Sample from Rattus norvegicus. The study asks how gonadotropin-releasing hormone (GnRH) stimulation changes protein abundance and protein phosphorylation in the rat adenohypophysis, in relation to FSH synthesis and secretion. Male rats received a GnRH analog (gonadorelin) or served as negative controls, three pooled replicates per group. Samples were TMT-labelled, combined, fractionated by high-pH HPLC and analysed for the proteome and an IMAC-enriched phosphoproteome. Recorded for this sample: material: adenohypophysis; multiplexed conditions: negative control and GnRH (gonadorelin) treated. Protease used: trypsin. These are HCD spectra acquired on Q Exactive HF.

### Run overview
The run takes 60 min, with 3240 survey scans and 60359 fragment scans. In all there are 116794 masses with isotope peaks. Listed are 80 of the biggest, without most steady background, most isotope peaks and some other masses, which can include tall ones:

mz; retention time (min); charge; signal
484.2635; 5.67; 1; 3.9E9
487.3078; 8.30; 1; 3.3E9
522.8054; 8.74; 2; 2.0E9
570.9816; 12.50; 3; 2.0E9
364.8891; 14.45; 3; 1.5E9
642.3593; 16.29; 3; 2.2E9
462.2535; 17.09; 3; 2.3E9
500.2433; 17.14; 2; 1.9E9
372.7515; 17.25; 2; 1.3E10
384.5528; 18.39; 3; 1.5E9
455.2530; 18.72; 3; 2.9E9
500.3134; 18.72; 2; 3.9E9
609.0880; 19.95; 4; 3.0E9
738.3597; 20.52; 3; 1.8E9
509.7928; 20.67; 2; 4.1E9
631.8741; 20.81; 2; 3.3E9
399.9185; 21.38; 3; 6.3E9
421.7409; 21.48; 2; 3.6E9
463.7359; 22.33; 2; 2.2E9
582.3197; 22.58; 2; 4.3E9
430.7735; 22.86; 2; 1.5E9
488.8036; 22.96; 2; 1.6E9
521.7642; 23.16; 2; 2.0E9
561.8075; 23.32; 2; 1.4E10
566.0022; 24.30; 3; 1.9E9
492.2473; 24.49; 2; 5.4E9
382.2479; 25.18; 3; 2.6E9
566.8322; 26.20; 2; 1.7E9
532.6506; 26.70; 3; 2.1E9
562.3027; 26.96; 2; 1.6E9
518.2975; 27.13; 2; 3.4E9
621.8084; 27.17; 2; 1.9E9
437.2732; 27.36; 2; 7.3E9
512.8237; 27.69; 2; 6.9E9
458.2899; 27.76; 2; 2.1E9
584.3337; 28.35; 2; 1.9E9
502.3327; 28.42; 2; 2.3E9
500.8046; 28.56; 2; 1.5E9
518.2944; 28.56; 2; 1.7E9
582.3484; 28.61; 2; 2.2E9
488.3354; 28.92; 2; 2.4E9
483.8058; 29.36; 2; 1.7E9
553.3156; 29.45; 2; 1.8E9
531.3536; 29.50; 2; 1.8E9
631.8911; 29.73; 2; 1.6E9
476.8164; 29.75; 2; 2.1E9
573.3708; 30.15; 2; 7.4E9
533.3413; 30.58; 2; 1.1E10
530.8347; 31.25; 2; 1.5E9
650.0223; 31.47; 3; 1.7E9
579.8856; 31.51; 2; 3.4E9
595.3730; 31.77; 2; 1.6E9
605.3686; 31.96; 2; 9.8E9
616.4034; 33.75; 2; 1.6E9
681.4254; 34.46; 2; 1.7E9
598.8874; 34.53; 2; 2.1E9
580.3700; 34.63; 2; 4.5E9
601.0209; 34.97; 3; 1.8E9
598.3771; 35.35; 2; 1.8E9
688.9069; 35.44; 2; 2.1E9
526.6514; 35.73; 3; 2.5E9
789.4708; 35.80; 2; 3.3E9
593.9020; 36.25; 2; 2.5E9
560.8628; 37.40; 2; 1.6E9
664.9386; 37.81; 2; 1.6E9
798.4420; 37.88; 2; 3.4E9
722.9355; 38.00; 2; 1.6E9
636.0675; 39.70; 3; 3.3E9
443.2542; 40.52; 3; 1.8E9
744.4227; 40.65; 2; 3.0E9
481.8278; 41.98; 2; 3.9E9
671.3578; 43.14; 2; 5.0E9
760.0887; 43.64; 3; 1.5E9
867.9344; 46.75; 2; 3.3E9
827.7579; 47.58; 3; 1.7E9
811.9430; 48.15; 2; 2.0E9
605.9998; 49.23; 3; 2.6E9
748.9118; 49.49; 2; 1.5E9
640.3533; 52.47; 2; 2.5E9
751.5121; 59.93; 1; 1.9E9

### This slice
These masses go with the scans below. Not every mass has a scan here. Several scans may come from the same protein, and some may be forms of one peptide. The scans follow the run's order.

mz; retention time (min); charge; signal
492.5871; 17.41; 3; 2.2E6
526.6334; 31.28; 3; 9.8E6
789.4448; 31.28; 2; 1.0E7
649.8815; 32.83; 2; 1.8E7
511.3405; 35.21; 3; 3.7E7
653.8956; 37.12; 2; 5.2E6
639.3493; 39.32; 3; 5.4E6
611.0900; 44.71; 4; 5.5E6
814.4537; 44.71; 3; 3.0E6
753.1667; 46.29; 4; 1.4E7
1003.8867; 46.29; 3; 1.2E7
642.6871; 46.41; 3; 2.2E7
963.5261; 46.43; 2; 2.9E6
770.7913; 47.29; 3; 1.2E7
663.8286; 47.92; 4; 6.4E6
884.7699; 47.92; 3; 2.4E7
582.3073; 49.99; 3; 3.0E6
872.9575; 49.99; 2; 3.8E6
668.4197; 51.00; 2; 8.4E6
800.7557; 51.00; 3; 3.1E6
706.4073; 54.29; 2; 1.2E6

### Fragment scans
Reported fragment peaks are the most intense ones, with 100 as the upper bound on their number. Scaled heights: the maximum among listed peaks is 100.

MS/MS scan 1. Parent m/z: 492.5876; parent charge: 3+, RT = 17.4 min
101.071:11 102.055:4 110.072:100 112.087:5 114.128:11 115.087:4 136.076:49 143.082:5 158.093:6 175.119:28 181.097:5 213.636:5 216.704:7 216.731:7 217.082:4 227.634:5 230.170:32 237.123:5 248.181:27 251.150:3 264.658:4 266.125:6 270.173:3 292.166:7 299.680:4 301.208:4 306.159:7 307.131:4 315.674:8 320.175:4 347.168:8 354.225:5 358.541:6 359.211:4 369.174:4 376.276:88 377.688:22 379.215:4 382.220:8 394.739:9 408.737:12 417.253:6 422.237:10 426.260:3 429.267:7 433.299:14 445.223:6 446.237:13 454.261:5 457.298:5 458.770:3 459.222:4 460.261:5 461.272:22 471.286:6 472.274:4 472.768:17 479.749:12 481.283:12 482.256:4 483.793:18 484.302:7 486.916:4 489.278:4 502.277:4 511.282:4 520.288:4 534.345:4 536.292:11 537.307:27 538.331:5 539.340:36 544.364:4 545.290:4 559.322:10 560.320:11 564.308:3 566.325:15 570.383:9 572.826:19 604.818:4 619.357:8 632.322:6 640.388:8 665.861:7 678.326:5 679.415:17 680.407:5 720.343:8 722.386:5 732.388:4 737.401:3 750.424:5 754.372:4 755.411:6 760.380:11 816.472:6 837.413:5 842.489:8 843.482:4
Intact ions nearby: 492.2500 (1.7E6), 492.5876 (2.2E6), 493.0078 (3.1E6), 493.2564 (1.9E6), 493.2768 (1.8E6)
Fragment annotation: y1 (175.119), y3 (347.168), y4 (446.237), y5 (559.322), y6 (722.386), y7 (837.413), b2 (454.261), b2^2 (227.634), b3 (511.282), b4^2 (320.175), b5 (754.372), b5^2 (377.688), b6^2 (459.222), y1-NH3 (158.093), b5-NH3^2 (369.174), precursor-NH3^3 (486.916), imm Q (101.071), imm H (110.072), imm R-NH3 (112.087), imm Y (136.076), cleaved tag (230.170)
Top candidate: [TMT6plex]-SHGQDYLVGN[Deamidated]R (confidence 98%)
Protein: Glutathione S-transferase alpha-3 (Gsta3, P04904) (or a close relative)

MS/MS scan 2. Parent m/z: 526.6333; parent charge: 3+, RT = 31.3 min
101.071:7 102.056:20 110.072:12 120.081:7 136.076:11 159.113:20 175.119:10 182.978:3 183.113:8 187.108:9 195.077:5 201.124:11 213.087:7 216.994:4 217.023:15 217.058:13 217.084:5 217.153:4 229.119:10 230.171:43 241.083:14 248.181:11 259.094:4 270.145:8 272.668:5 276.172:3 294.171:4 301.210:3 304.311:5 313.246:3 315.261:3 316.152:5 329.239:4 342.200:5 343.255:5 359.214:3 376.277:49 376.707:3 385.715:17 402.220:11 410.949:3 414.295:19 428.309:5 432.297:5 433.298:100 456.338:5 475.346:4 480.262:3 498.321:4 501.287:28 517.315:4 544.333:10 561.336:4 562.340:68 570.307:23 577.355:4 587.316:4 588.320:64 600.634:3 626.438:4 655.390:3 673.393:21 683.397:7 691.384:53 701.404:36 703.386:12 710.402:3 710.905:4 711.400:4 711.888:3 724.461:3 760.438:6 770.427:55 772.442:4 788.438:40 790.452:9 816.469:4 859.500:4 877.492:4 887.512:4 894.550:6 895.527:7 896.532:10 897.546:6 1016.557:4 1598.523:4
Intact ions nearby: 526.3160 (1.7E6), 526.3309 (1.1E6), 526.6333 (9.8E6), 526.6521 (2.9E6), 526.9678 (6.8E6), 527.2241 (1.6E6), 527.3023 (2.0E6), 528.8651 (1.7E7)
Fragment annotation: y1 (376.277), y2 (433.298), y2^2 (217.153), y3 (562.340), y4 (691.384), y5 (790.452), y6 (877.492), b2 (402.220), b3 (501.287), b4 (588.320), b5 (701.404), b6 (788.438), b7 (887.512), b8 (1016.557), y3-H2O (544.333), y3-H2O^2 (272.668), y5-H2O (772.442), b4-H2O (570.307), b5-H2O (683.397), b6-H2O (770.427), a6 (760.438), int VS-CO (159.113), int SI-H2O (183.113), int VS (187.108), int SI (201.124), int VE (229.119), int EE-H2O (241.083), int EE (259.094), int SVE (316.152), imm E (102.056), cleaved tag (230.171)
Top candidate: [TMT6plex]-GDVSISVEEGK[TMT6plex] (confidence 99%)
Protein: Bifunctional glutamate/proline--tRNA ligase (Eprs1, A0A8I6GJ92)

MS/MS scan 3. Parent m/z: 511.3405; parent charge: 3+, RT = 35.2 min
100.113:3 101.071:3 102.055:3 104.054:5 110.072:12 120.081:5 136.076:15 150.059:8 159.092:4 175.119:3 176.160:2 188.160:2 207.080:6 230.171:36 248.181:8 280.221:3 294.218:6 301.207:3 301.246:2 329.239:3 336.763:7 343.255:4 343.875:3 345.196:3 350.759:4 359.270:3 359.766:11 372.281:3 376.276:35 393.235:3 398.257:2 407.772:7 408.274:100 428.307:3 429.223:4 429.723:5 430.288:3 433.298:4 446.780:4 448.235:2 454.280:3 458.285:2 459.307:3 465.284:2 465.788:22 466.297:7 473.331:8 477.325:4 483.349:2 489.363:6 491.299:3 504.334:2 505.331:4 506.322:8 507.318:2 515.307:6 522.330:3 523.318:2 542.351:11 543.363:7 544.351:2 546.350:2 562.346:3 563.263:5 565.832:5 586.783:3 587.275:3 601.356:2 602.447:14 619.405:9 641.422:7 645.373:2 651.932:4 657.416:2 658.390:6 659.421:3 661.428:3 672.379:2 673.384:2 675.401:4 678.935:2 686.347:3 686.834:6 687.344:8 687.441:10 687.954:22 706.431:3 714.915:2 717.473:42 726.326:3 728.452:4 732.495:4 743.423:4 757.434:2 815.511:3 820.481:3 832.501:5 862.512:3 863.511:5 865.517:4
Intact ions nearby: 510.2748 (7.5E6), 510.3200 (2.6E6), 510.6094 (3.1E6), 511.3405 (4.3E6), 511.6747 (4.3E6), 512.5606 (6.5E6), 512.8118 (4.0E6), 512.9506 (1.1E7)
Fragment annotation: y1 (376.276), y2 (489.363), y3 (602.447), y4 (717.473), y5 (832.501), b1^2 (294.218), b2^2 (350.759), b3^2 (408.274), b4^2 (465.788), b5^2 (522.330), cleaved tag (230.171)
Top candidate: [TMT6plex]-K[TMT6plex]LN[Deamidated]DLIK[TMT6plex] (confidence 95%)
Protein: EH domain-containing protein 1 (Ehd1, Q641Z6) (or a close relative)

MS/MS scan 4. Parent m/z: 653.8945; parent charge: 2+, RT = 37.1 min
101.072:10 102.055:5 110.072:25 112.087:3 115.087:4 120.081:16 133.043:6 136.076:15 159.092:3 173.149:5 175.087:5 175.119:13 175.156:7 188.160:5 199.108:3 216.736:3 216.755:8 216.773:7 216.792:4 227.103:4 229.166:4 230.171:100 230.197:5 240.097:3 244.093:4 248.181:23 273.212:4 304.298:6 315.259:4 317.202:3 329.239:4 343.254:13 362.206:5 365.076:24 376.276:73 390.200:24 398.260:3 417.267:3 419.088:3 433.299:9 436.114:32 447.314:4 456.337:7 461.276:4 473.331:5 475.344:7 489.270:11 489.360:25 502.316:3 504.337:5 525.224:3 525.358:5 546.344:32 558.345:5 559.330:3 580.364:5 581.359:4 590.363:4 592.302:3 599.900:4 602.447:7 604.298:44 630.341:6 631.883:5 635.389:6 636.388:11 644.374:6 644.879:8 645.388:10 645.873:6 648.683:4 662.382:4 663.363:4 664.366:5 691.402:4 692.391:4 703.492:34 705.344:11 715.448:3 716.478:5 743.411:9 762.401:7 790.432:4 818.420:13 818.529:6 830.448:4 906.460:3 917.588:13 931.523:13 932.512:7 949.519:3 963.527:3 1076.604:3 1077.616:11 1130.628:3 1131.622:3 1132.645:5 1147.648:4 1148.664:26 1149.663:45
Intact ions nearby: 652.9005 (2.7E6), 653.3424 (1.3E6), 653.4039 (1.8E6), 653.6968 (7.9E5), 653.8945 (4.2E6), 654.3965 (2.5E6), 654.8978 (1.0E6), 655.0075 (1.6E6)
Fragment annotation: y1 (376.276), y2 (489.360), y3 (602.447), y4 (703.492), y6 (917.588), b1 (390.200), b2 (489.270), b3 (604.298), b4 (705.344), b5 (818.420), b6 (931.523), a1 (362.206), a2 (461.276), a5 (790.432), precursor-NH3^2 (645.388), imm C(cam) (133.043), cleaved tag (230.171)
Top candidate: [TMT6plex]-C[Carbamidomethyl]VDTILK[TMT6plex] (confidence 50%); else [TMT6plex]-C[Carbamidomethyl]VDTLLK[TMT6plex] (confidence 50%)
Protein: FA complementation group I (Fanci, D3Z840)

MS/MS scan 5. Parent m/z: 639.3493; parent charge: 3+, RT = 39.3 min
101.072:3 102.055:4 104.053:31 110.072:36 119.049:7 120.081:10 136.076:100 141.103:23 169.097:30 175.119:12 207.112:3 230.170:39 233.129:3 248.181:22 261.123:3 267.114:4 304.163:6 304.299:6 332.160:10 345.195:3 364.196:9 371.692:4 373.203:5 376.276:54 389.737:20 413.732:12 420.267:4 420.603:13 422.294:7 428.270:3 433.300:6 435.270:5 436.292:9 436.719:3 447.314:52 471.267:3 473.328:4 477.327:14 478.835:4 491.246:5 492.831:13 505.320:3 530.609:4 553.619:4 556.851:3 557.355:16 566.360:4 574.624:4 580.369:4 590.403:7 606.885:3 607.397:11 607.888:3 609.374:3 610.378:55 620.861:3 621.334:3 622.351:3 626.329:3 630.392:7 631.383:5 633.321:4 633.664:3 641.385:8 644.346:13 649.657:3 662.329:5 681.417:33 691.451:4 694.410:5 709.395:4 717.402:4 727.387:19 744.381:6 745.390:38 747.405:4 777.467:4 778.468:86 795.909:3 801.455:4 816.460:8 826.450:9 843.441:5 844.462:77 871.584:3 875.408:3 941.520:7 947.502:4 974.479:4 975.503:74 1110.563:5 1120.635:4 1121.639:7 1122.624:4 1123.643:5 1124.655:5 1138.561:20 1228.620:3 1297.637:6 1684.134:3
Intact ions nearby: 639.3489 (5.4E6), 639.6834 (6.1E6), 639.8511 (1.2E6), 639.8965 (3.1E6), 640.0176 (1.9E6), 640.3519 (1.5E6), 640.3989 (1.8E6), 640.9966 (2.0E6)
Fragment annotation: y1 (376.276), y2 (447.314), y3 (610.378), y4 (681.417), y5 (778.468), y5^2 (389.737), y6 (941.520), y6^2 (471.267), y12^3 (530.609), b2 (428.270), b4 (644.346), b5 (745.390), b6 (844.462), b7 (975.503), b8 (1138.561), b4-H2O (626.329), b5-H2O (727.387), b6-H2O (826.450), a5 (717.402), a7 (947.502), precursor-NH3^3 (633.664), int PA-CO (141.103), int PA (169.097), int YP-CO (233.129), int YP (261.123), int YPA (332.160), imm E (102.055), imm M (104.053), imm Y (136.076), cleaved tag (230.170)
Top candidate: [TMT6plex]-PTSETVMYPAYAK[TMT6plex] (confidence 99%)
Protein: Bifunctional glutamate/proline--tRNA ligase (Eprs1, A0A8I6GJ92)

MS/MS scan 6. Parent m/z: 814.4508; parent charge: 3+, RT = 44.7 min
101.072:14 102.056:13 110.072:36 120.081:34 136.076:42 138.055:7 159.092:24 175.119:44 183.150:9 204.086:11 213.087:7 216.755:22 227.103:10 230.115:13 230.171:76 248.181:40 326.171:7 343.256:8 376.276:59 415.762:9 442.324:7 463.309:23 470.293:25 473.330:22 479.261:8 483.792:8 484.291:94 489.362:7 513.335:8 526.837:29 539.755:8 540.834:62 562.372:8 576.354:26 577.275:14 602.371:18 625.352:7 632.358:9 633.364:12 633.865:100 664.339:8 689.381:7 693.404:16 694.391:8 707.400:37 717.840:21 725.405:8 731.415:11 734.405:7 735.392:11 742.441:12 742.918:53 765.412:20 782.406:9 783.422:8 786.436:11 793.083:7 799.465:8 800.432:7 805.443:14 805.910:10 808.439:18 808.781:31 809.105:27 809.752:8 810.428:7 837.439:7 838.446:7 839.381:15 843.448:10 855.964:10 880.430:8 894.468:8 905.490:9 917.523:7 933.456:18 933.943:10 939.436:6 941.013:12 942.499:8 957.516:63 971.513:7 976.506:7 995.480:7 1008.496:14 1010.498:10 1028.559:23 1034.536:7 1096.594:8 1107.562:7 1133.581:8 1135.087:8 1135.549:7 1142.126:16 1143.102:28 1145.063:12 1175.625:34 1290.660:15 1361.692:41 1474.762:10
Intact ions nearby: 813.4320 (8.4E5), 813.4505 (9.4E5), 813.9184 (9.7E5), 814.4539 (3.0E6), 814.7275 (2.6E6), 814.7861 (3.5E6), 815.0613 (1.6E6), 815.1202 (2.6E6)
Fragment annotation: y1 (175.119), y5 (632.358), y6 (731.415), y8 (957.516), y8^2 (479.261), y9 (1028.559), y10 (1175.625), y11 (1290.660), y12 (1361.692), y13 (1474.762), b3^2 (415.762), b4^2 (484.291), b5^2 (540.834), b6^2 (576.354), b7^2 (633.865), b8^2 (707.400), b9^2 (742.918), b11^2 (855.964), b12^2 (905.490), b13^2 (941.013), y7-NH3 (843.448), b7-NH3^2 (625.352), b9-NH3^2 (734.405), precursor-H2O^3 (808.439), precursor-NH3^3 (808.781), int PE (227.103), int PEV (326.171), imm E (102.056), imm H (110.072), imm F (120.081), imm W (159.092), cleaved tag (230.171)
Top candidate: [TMT6plex]-EK[TMT6plex]NHIADFAPEVAWVTR (confidence 99%)
Protein: Bifunctional glutamate/proline--tRNA ligase (Eprs1, A0A8I6GJ92)

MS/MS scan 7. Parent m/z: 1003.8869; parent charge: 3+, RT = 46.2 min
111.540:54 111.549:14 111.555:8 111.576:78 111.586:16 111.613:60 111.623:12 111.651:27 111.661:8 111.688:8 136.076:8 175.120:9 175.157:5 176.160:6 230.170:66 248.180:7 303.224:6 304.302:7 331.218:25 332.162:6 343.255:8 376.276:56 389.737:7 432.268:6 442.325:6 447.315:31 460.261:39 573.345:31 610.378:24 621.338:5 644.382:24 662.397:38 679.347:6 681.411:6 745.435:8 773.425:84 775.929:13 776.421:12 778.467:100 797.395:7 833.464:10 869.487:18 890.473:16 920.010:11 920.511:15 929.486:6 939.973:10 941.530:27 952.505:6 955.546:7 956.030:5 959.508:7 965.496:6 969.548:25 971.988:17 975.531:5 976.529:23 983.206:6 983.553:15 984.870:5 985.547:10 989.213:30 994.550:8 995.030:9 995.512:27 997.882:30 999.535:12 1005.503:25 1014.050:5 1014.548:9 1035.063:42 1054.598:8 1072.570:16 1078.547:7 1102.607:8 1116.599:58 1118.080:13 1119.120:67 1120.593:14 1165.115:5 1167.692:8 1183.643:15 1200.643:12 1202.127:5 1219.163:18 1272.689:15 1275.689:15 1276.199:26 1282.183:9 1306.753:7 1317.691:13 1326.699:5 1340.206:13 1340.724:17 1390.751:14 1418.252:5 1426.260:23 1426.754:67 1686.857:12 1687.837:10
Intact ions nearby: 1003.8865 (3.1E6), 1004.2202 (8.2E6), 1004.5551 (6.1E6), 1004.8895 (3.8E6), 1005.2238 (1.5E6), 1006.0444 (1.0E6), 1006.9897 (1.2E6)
Compared with scan 5, this peptide measures about 1093.61 Da heavier. The peaks in common include scan 5's y1, y2, y3, y4, y5, y5^2 and y6.
Fragment annotation: y1 (376.276), y2 (447.315), y3 (610.378), y4 (681.411), y5 (778.467), y5^2 (389.737), y6 (941.530), y7 (1072.570), y9 (1272.689), y13 (1686.857), y16^2 (1014.050), y18^2 (1119.120), y19^2 (1183.643), y20^2 (1219.163), y21^2 (1275.689), y22^2 (1340.206), b1 (331.218), b2 (460.261), b3 (573.345), b4 (644.382), b5 (773.425), b7 (983.553), b8 (1054.598), b9 (1167.692), b10^2 (662.397), b14^2 (869.487), b15^2 (920.010), b16^2 (969.548), b17^2 (1035.063), b18^2 (1116.599), b19^2 (1165.115), b20^2 (1200.643), b21^2 (1282.183), b22^2 (1317.691), b10-NH3 (1306.753), a1 (303.224), a2 (432.268), a5 (745.435), precursor-H2O^3 (997.882), int TVM (332.162), imm Y (136.076), cleaved tag (230.170), b15^2 M+1 (920.511), y16^2 M+1 (1014.548), y21^2 M+1 (1276.199)
Top candidate: [TMT6plex]-TELAEPIAIRPTSETVMYPAYAK[TMT6plex] (confidence 99%)
Protein: Bifunctional glutamate/proline--tRNA ligase (Eprs1, A0A8I6GJ92)

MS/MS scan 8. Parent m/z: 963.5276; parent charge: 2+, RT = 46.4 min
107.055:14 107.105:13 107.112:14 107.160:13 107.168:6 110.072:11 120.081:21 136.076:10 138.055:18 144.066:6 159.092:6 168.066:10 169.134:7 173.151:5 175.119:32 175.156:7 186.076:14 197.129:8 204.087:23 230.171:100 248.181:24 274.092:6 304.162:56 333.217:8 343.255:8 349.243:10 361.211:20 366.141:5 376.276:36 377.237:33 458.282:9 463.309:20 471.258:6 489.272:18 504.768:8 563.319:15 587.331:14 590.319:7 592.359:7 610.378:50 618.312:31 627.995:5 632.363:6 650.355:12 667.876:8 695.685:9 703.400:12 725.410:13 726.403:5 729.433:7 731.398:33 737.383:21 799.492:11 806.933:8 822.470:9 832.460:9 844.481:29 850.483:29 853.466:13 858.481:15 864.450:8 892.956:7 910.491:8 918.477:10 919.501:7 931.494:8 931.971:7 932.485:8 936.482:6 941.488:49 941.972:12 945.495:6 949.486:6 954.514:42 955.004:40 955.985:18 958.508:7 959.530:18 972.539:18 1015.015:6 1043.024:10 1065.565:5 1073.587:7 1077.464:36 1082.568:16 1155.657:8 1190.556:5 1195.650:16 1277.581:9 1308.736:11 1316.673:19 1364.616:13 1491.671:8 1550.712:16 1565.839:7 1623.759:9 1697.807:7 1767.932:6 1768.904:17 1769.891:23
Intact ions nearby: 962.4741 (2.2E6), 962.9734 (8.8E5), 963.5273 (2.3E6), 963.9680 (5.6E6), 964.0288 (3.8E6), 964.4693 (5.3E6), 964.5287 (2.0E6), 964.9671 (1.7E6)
Fragment annotation: y1 (376.276), y2 (463.309), y3 (610.378), y4 (725.410), y5 (853.466), y6 (954.514), y7 (1082.568), y8 (1195.650), y9 (1308.736), y11 (1565.839), b1 (361.211), b2 (489.272), b3 (618.312), b4 (731.398), b5 (844.481), b6 (972.539), b7 (1073.587), b9 (1316.673), b2-H2O (471.258), a1 (333.217), a3 (590.319), a4 (703.400), precursor-NH3^2 (955.004), imm F (120.081), cleaved tag (230.171)
Top candidate: [TMT6plex]-MQELLQTQDFSK[TMT6plex] (confidence 99%)
Protein: EH domain-containing protein 1 (Ehd1, Q641Z6)

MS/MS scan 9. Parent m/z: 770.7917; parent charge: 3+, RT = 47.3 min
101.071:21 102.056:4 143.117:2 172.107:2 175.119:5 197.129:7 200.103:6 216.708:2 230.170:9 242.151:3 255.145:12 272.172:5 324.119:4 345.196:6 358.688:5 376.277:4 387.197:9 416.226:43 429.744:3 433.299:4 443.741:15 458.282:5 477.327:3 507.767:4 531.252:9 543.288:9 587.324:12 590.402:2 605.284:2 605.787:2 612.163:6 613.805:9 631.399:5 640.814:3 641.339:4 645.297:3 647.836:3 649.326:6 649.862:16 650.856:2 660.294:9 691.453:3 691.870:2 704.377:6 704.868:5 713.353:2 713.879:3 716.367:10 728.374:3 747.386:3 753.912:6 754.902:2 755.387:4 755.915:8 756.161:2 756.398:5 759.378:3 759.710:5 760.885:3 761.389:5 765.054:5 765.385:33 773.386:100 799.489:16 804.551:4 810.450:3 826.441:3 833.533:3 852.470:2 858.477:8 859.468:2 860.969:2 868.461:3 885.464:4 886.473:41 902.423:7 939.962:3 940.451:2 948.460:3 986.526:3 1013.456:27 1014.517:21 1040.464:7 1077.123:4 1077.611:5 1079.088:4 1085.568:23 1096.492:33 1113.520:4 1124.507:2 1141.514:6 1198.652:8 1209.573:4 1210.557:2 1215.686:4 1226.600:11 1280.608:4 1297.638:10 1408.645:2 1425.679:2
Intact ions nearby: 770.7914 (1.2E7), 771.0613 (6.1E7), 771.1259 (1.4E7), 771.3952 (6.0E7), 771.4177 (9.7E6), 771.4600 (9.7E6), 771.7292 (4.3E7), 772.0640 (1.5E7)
Fragment annotation: y1 (376.277), y2 (477.327), y3 (590.402), y4 (691.453), y5 (804.551), y10^2 (833.533), b2 (416.226), b4 (645.297), b7^2 (647.836), b8^2 (704.377), b9^2 (753.912), b10^2 (810.450), b11^2 (860.969), b11-NH3^2 (852.470), imm E (102.056), cleaved tag (230.170)
Top candidate: [TMT6plex]-ADNDK[TMT6plex]EYLVLTLTK[TMT6plex] (confidence 90%)
Protein: Phosphatidylinositol 3,4,5-trisphosphate 3-phosphatase and dual-specificity protein phosphatase PTEN (Pten, O54857)

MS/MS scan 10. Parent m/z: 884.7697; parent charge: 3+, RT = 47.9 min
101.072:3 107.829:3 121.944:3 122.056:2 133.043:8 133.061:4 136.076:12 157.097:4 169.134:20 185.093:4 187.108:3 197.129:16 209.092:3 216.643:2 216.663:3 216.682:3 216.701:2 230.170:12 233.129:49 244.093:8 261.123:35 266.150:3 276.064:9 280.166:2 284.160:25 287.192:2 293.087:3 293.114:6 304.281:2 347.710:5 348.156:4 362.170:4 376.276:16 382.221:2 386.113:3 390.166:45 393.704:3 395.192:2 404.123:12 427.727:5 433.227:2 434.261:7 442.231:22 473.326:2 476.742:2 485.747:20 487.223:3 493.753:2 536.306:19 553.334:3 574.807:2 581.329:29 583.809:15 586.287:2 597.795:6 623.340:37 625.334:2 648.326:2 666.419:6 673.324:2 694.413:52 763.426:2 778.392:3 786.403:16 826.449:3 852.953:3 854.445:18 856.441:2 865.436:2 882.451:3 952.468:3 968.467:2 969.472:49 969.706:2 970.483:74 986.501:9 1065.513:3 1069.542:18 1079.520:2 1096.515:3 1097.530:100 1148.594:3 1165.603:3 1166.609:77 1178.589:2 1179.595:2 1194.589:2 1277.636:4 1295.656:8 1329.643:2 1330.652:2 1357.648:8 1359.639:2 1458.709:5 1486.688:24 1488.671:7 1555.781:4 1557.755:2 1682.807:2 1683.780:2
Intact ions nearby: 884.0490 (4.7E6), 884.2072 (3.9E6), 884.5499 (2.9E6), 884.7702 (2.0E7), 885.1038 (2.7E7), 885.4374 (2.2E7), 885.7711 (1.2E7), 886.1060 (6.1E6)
Fragment annotation: y1 (376.276), y2 (536.306), y3 (623.340), y4 (786.403), y4^2 (393.704), y5^2 (442.231), y6 (970.483), y6^2 (485.747), y8 (1166.609), y8^2 (583.809), y9 (1295.656), y9^2 (648.326), y10 (1458.709), y11 (1555.781), y11^2 (778.392), b1 (287.192), b2 (434.261), b3 (581.329), b4 (694.413), b5 (854.445), b6 (969.472), b7 (1097.530), b8 (1194.589), b9 (1357.648), b10 (1486.688), b12 (1682.807), y5-H2O^2 (433.227), y6-H2O (952.468), y6-H2O^2 (476.742), y8-H2O (1148.594), y8-H2O^2 (574.807), y9-H2O (1277.636), b7-H2O (1079.520), a3 (553.334), a4 (666.419), a5 (826.449), a7 (1069.542), a9 (1329.643), int SP-CO (157.097), int PV-CO (169.134), int SP (185.093), int VS (187.108), int PV (197.129), int PY-CO (233.129), int DQ (244.093), int PY (261.123), int PVS-H2O (266.150), int C[Carbamidomethyl]D (276.064), int PVS (284.160), int YE (293.114), int SPY (348.156), int PYE (390.166), int C[Carbamidomethyl]DQ (404.123), int PYEP (487.223), int PYEPV (586.287), int PYEPVS (673.324), imm Q (101.072), imm C(cam) (133.043), imm Y (136.076), cleaved tag (230.170), a9 M+1 (1330.652)
Top candidate: [TMT6plex]-GFFIC[Carbamidomethyl]DQPYEPVSPYSC[Carbamidomethyl]K[TMT6plex] (confidence 99%)
Protein: Bifunctional glutamate/proline--tRNA ligase (Eprs1, A0A8I6GJ92)

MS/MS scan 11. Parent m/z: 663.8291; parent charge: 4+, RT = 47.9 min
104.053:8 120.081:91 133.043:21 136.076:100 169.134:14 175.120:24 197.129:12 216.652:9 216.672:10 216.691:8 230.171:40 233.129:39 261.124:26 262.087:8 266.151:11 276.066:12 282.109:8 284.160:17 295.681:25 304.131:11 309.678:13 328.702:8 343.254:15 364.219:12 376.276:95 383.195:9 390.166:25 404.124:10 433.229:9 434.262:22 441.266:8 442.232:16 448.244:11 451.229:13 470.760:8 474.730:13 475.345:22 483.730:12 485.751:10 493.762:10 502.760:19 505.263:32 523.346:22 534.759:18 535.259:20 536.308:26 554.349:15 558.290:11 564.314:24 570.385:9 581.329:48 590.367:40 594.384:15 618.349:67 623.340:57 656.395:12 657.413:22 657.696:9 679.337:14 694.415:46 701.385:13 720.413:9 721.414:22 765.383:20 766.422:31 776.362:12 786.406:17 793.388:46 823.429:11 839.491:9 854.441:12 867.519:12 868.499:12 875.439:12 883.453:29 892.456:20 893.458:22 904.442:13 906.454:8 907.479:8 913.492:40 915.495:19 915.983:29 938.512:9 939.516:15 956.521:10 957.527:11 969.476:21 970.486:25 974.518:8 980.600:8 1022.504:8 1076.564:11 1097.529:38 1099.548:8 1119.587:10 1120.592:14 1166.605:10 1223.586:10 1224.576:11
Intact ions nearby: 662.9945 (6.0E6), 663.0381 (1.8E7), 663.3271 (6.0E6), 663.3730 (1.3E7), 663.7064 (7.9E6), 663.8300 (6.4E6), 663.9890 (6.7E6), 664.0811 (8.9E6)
The same neutral mass as scan 10, at another charge and at about the same time. The peaks in common include that scan's y1, y2, y3, y4, y5^2, y6, y6^2 and y8.
Fragment annotation: y1 (376.276), y2 (536.308), y3 (623.340), y4 (786.406), y5 (883.453), y5^2 (442.232), y6 (970.486), y6^2 (485.751), y8 (1166.605), b2 (434.262), b3 (581.329), b4 (694.415), b5 (854.441), b6 (969.476), b7 (1097.529), y5-H2O^2 (433.229), int PVS-H2O (266.151), int PVS (284.160), int PYE (390.166), int C[Carbamidomethyl]DQ (404.124), imm F (120.081), imm C(cam) (133.043), imm Y (136.076), cleaved tag (230.171)
Top candidate: [TMT6plex]-GFFIC[Carbamidomethyl]DQPYEPVSPYSC[Carbamidomethyl]K[TMT6plex] (confidence 99%)
Protein: Bifunctional glutamate/proline--tRNA ligase (Eprs1, A0A8I6GJ92)
Apparently also in the isolation window: [TMT6plex]-LANQAADYFGDAFK[TMT6plex], 3+, precursor 663.69. Ions: y2 (523.346), y3 (594.384), b4 (656.395), b7 (913.492), b8 (1076.564)

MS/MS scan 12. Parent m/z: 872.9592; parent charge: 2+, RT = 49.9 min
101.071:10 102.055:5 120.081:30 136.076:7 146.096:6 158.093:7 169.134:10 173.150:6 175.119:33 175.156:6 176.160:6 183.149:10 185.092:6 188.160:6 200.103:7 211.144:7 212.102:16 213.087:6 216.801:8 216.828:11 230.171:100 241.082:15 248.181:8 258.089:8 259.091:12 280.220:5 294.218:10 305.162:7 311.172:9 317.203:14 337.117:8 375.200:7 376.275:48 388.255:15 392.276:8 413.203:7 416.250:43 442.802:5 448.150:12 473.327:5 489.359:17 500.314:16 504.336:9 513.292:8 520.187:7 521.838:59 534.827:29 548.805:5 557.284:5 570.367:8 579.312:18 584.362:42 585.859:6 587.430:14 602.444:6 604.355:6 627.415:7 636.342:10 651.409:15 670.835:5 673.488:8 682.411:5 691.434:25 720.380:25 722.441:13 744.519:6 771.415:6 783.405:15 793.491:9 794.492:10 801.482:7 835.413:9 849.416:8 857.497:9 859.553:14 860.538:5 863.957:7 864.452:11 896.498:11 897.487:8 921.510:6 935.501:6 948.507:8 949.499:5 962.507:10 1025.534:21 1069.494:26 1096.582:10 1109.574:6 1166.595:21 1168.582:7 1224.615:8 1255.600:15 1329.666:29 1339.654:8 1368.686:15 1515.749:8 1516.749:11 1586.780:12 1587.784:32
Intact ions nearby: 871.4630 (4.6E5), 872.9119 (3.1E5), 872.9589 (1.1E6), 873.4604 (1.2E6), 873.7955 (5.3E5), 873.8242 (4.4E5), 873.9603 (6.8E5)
Fragment annotation: y1 (175.119), y6 (720.380), y7 (849.416), y8 (962.507), y9 (1109.574), y10 (1166.595), y11 (1329.666), b1 (416.250), b2 (579.312), b3 (636.342), b4 (783.405), b5 (896.498), b6 (1025.534), b7 (1096.582), b8 (1224.615), y1-NH3 (158.093), y2-NH3 (305.162), a1 (388.255), precursor-H2O^2 (863.957), precursor-NH3^2 (864.452), imm Q (101.071), imm E (102.055), imm F (120.081), imm Y (136.076), cleaved tag (230.171)
Top candidate: [TMT6plex]-WYGFLEAQQAFR (confidence 99%)
Protein: Bifunctional glutamate/proline--tRNA ligase (Eprs1, A0A8I6GJ92)

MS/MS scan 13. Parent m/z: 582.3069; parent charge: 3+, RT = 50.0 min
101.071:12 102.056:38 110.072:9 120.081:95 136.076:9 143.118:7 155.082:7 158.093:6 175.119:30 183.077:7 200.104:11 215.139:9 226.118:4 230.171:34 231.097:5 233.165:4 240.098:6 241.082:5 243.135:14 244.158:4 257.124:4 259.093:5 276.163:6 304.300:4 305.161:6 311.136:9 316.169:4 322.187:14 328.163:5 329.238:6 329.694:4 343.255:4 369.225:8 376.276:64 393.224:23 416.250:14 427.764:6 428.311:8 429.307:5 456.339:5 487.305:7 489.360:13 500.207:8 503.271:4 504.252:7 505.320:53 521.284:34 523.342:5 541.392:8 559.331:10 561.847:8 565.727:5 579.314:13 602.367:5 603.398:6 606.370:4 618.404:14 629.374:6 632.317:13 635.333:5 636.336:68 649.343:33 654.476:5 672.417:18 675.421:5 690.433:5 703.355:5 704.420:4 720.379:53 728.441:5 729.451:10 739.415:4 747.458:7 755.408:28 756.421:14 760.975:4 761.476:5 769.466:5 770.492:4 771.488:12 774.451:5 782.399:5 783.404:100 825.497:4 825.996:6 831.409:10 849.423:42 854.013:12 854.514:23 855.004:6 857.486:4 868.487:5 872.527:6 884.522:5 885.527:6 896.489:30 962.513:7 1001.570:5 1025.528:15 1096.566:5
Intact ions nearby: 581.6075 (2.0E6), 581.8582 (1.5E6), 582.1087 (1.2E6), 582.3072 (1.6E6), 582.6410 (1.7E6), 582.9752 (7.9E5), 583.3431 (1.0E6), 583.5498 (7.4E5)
Same neutral mass as scan 12, in a different charge state and at about the same time. Shared peaks include that scan's b4, b5, b6, b7, y1, y6, y7 and y8.
Fragment annotation: y1 (175.119), y2 (322.187), y3 (393.224), y4 (521.284), y5 (649.343), y6 (720.379), y7 (849.423), y8 (962.513), b1 (416.250), b2 (579.314), b3 (636.336), b4 (783.404), b5 (896.489), b6 (1025.528), b7 (1096.566), y1-NH3 (158.093), y2-NH3 (305.161), y4-H2O (503.271), y4-NH3 (504.252), y5-NH3 (632.317), y6-NH3 (703.355), y7-H2O (831.409), a4 (755.408), a5 (868.487), int AQ (200.104), int LE-CO (215.139), int LE (243.135), int QQ (257.124), int AQQ (328.163), imm Q (101.071), imm E (102.056), imm F (120.081), imm Y (136.076), cleaved tag (230.171)
Top candidate: [TMT6plex]-WYGFLEAQQAFR (confidence 99%)
Protein: Bifunctional glutamate/proline--tRNA ligase (Eprs1, A0A8I6GJ92)
Apparently also in the isolation window: [TMT6plex]-VVILDDLGRPVLEGIEK[TMT6plex], 4+, precursor 581.61. Ions: y1 (376.276), b2 (428.311), y2 (505.320), b3 (541.392), y3 (618.404), b4 (654.476), y4 (675.421)

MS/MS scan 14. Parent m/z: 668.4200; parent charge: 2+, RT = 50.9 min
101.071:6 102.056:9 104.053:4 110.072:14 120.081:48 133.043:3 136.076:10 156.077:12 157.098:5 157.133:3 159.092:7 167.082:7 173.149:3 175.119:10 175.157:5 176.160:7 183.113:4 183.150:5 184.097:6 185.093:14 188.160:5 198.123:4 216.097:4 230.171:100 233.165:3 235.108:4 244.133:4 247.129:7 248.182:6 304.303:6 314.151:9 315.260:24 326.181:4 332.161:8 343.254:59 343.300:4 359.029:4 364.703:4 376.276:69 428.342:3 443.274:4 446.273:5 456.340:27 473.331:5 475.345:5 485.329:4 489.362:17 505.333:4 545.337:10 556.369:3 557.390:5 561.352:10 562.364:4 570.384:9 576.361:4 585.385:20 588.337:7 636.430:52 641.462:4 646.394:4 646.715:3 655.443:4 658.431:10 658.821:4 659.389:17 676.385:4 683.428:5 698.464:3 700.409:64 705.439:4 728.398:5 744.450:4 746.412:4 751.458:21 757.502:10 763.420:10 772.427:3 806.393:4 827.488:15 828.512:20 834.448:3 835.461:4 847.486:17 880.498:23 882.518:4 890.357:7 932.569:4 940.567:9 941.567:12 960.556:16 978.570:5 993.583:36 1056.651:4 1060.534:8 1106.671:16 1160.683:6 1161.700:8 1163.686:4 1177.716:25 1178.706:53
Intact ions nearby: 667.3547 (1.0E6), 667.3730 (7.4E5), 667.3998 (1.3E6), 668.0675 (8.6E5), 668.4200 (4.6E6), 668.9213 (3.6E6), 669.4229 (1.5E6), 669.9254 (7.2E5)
Fragment annotation: y1 (376.276), y2 (489.362), y3 (636.430), y4 (751.458), y5 (880.498), y6 (993.583), b1 (343.254), b2 (456.340), b3 (585.385), b4 (700.409), b5 (847.486), b6 (960.556), a1 (315.260), a2 (428.342), a3 (557.390), a6 (932.569), imm E (102.056), imm F (120.081), cleaved tag (230.171)
Top candidate: [TMT6plex]-LLEDFLK[TMT6plex] (confidence 99%)
Protein: Ral guanine nucleotide dissociation stimulator like 3 (Ralgdsl3, A0ABK0LCF5)

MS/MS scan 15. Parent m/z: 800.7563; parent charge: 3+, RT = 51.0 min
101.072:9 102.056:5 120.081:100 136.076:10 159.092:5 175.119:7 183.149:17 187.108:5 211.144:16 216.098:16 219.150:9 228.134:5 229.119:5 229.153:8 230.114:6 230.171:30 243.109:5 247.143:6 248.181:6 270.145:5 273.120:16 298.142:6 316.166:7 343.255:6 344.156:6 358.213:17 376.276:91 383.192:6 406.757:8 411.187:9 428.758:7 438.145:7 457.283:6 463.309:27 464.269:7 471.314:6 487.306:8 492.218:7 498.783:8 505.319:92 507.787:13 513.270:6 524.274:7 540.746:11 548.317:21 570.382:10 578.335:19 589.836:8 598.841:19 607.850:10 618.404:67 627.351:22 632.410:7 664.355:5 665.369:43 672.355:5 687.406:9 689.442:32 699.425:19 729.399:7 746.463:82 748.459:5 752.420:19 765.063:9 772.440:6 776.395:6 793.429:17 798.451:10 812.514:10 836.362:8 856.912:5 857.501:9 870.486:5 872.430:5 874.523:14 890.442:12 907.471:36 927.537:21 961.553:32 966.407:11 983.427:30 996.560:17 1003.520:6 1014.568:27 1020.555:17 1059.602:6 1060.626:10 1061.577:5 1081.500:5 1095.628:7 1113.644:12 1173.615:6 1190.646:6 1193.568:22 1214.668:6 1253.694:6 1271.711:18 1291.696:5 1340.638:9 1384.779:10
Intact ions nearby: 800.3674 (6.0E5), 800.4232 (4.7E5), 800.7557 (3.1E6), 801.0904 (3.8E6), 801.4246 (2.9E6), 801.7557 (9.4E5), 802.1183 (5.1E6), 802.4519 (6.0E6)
Fragment annotation: y1 (376.276), y2 (505.319), y3 (618.404), y4 (689.442), y5 (746.463), y6 (874.523), y7 (961.553), y8 (1060.626), b5 (513.270), b7 (836.362), b8 (983.427), b10 (1193.568), b11 (1340.638), y2-H2O (487.306), y6-NH3 (857.501), y6-H2O^2 (428.758), b8-NH3 (966.407), int PI-CO (183.149), int VS (187.108), int PI (211.144), int SQ (216.098), int FV-CO (219.150), int VE (229.119), int FV (247.143), int SQG (273.120), int SQGA (344.156), int FPI (358.213), int NC[Carbamidomethyl]Y (438.145), int PIFV (457.283), imm Q (101.072), imm E (102.056), imm F (120.081), imm Y (136.076), cleaved tag (230.171)
Top candidate: LGVENC[Carbamidomethyl]YFPIFVSQGALEK[TMT6plex] (confidence 99%)
Protein: Bifunctional glutamate/proline--tRNA ligase (Eprs1, A0A8I6GJ92)

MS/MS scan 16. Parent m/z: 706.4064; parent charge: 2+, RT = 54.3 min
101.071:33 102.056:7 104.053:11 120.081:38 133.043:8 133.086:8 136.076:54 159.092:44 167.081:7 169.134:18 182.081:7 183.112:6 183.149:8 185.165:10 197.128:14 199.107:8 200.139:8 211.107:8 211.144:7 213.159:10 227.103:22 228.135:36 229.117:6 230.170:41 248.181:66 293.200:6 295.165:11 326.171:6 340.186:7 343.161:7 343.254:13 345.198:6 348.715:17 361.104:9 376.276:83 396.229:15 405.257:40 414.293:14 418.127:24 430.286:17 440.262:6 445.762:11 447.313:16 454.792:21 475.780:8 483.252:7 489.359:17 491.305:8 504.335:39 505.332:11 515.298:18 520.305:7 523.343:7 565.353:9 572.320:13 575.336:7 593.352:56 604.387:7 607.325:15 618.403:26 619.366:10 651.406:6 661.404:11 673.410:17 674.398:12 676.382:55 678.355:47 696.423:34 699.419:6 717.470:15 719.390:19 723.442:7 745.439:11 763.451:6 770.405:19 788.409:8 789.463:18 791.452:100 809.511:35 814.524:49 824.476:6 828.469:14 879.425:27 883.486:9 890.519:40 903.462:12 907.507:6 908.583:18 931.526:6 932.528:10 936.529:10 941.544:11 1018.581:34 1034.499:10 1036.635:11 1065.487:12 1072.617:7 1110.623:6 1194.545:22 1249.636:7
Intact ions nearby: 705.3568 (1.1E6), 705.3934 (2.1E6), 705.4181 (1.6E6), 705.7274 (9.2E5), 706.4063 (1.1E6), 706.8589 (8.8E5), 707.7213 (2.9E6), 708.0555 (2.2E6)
Fragment annotation: y1 (182.081), y2 (295.165), b3 (515.298), b5 (791.452), b6 (890.519), b7 (1018.581), a5 (763.451), imm Q (101.071), imm Y (136.076), cleaved tag (230.170)
Top candidate: [TMT6plex]-ADVYLVQVLY (confidence 85%)
Protein: Glutathione S-transferase alpha-3 (Gsta3, P04904)

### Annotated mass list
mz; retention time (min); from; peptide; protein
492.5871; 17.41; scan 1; [TMT6plex]-SHGQDYLVGN[Deamidated]R; Gsta3 (or a close relative)
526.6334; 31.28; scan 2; [TMT6plex]-GDVSISVEEGK[TMT6plex]; Eprs1
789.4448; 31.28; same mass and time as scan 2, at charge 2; [TMT6plex]-GDVSISVEEGK[TMT6plex]; Eprs1
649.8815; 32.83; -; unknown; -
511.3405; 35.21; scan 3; [TMT6plex]-K[TMT6plex]LN[Deamidated]DLIK[TMT6plex]; Ehd1 (or a close relative)
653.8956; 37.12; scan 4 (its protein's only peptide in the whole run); [TMT6plex]-C[Carbamidomethyl]VDTILK[TMT6plex] (I or L uncertain); Fanci (rests on one peptide)
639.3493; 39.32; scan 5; [TMT6plex]-PTSETVMYPAYAK[TMT6plex]; Eprs1
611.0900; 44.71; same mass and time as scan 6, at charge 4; [TMT6plex]-EK[TMT6plex]NHIADFAPEVAWVTR; Eprs1
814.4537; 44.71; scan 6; [TMT6plex]-EK[TMT6plex]NHIADFAPEVAWVTR; Eprs1
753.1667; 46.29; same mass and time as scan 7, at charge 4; [TMT6plex]-TELAEPIAIRPTSETVMYPAYAK[TMT6plex]; Eprs1
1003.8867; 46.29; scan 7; [TMT6plex]-TELAEPIAIRPTSETVMYPAYAK[TMT6plex]; Eprs1
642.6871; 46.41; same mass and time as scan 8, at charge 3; [TMT6plex]-MQELLQTQDFSK[TMT6plex]; Ehd1
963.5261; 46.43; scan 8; [TMT6plex]-MQELLQTQDFSK[TMT6plex]; Ehd1
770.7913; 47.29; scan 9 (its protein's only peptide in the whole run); [TMT6plex]-ADNDK[TMT6plex]EYLVLTLTK[TMT6plex]; Pten (rests on one peptide)
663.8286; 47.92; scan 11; [TMT6plex]-GFFIC[Carbamidomethyl]DQPYEPVSPYSC[Carbamidomethyl]K[TMT6plex]; Eprs1
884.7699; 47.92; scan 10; [TMT6plex]-GFFIC[Carbamidomethyl]DQPYEPVSPYSC[Carbamidomethyl]K[TMT6plex]; Eprs1
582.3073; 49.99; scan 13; [TMT6plex]-WYGFLEAQQAFR; Eprs1
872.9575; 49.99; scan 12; [TMT6plex]-WYGFLEAQQAFR; Eprs1
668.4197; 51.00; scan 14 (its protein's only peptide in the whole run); [TMT6plex]-LLEDFLK[TMT6plex]; Ralgdsl3 (rests on one peptide)
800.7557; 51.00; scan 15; LGVENC[Carbamidomethyl]YFPIFVSQGALEK[TMT6plex]; Eprs1
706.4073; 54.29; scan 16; [TMT6plex]-ADVYLVQVLY; Gsta3

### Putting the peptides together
- Scans 1 and 16: 2 peptides of Glutathione S-transferase alpha-3 (Gsta3, P04904). These scans cover residues 142-152 and 156-165 of its 221 residues. 1 of the peptides could also come from a close relative.
- Scans 2, 5, 6, 7, 10, 11, 12, 13 and 15: 7 peptides of Bifunctional glutamate/proline--tRNA ligase (Eprs1, A0A8I6GJ92). These scans cover residues 26-36, 150-161, 683-700, 1078-1113 and 1117-1139 of its 1519 residues.
- Scans 3 and 8: 2 peptides of EH domain-containing protein 1 (Ehd1, Q641Z6). These scans cover residues 293-299 and 359-370 of its 534 residues. 1 of the peptides could also come from a close relative.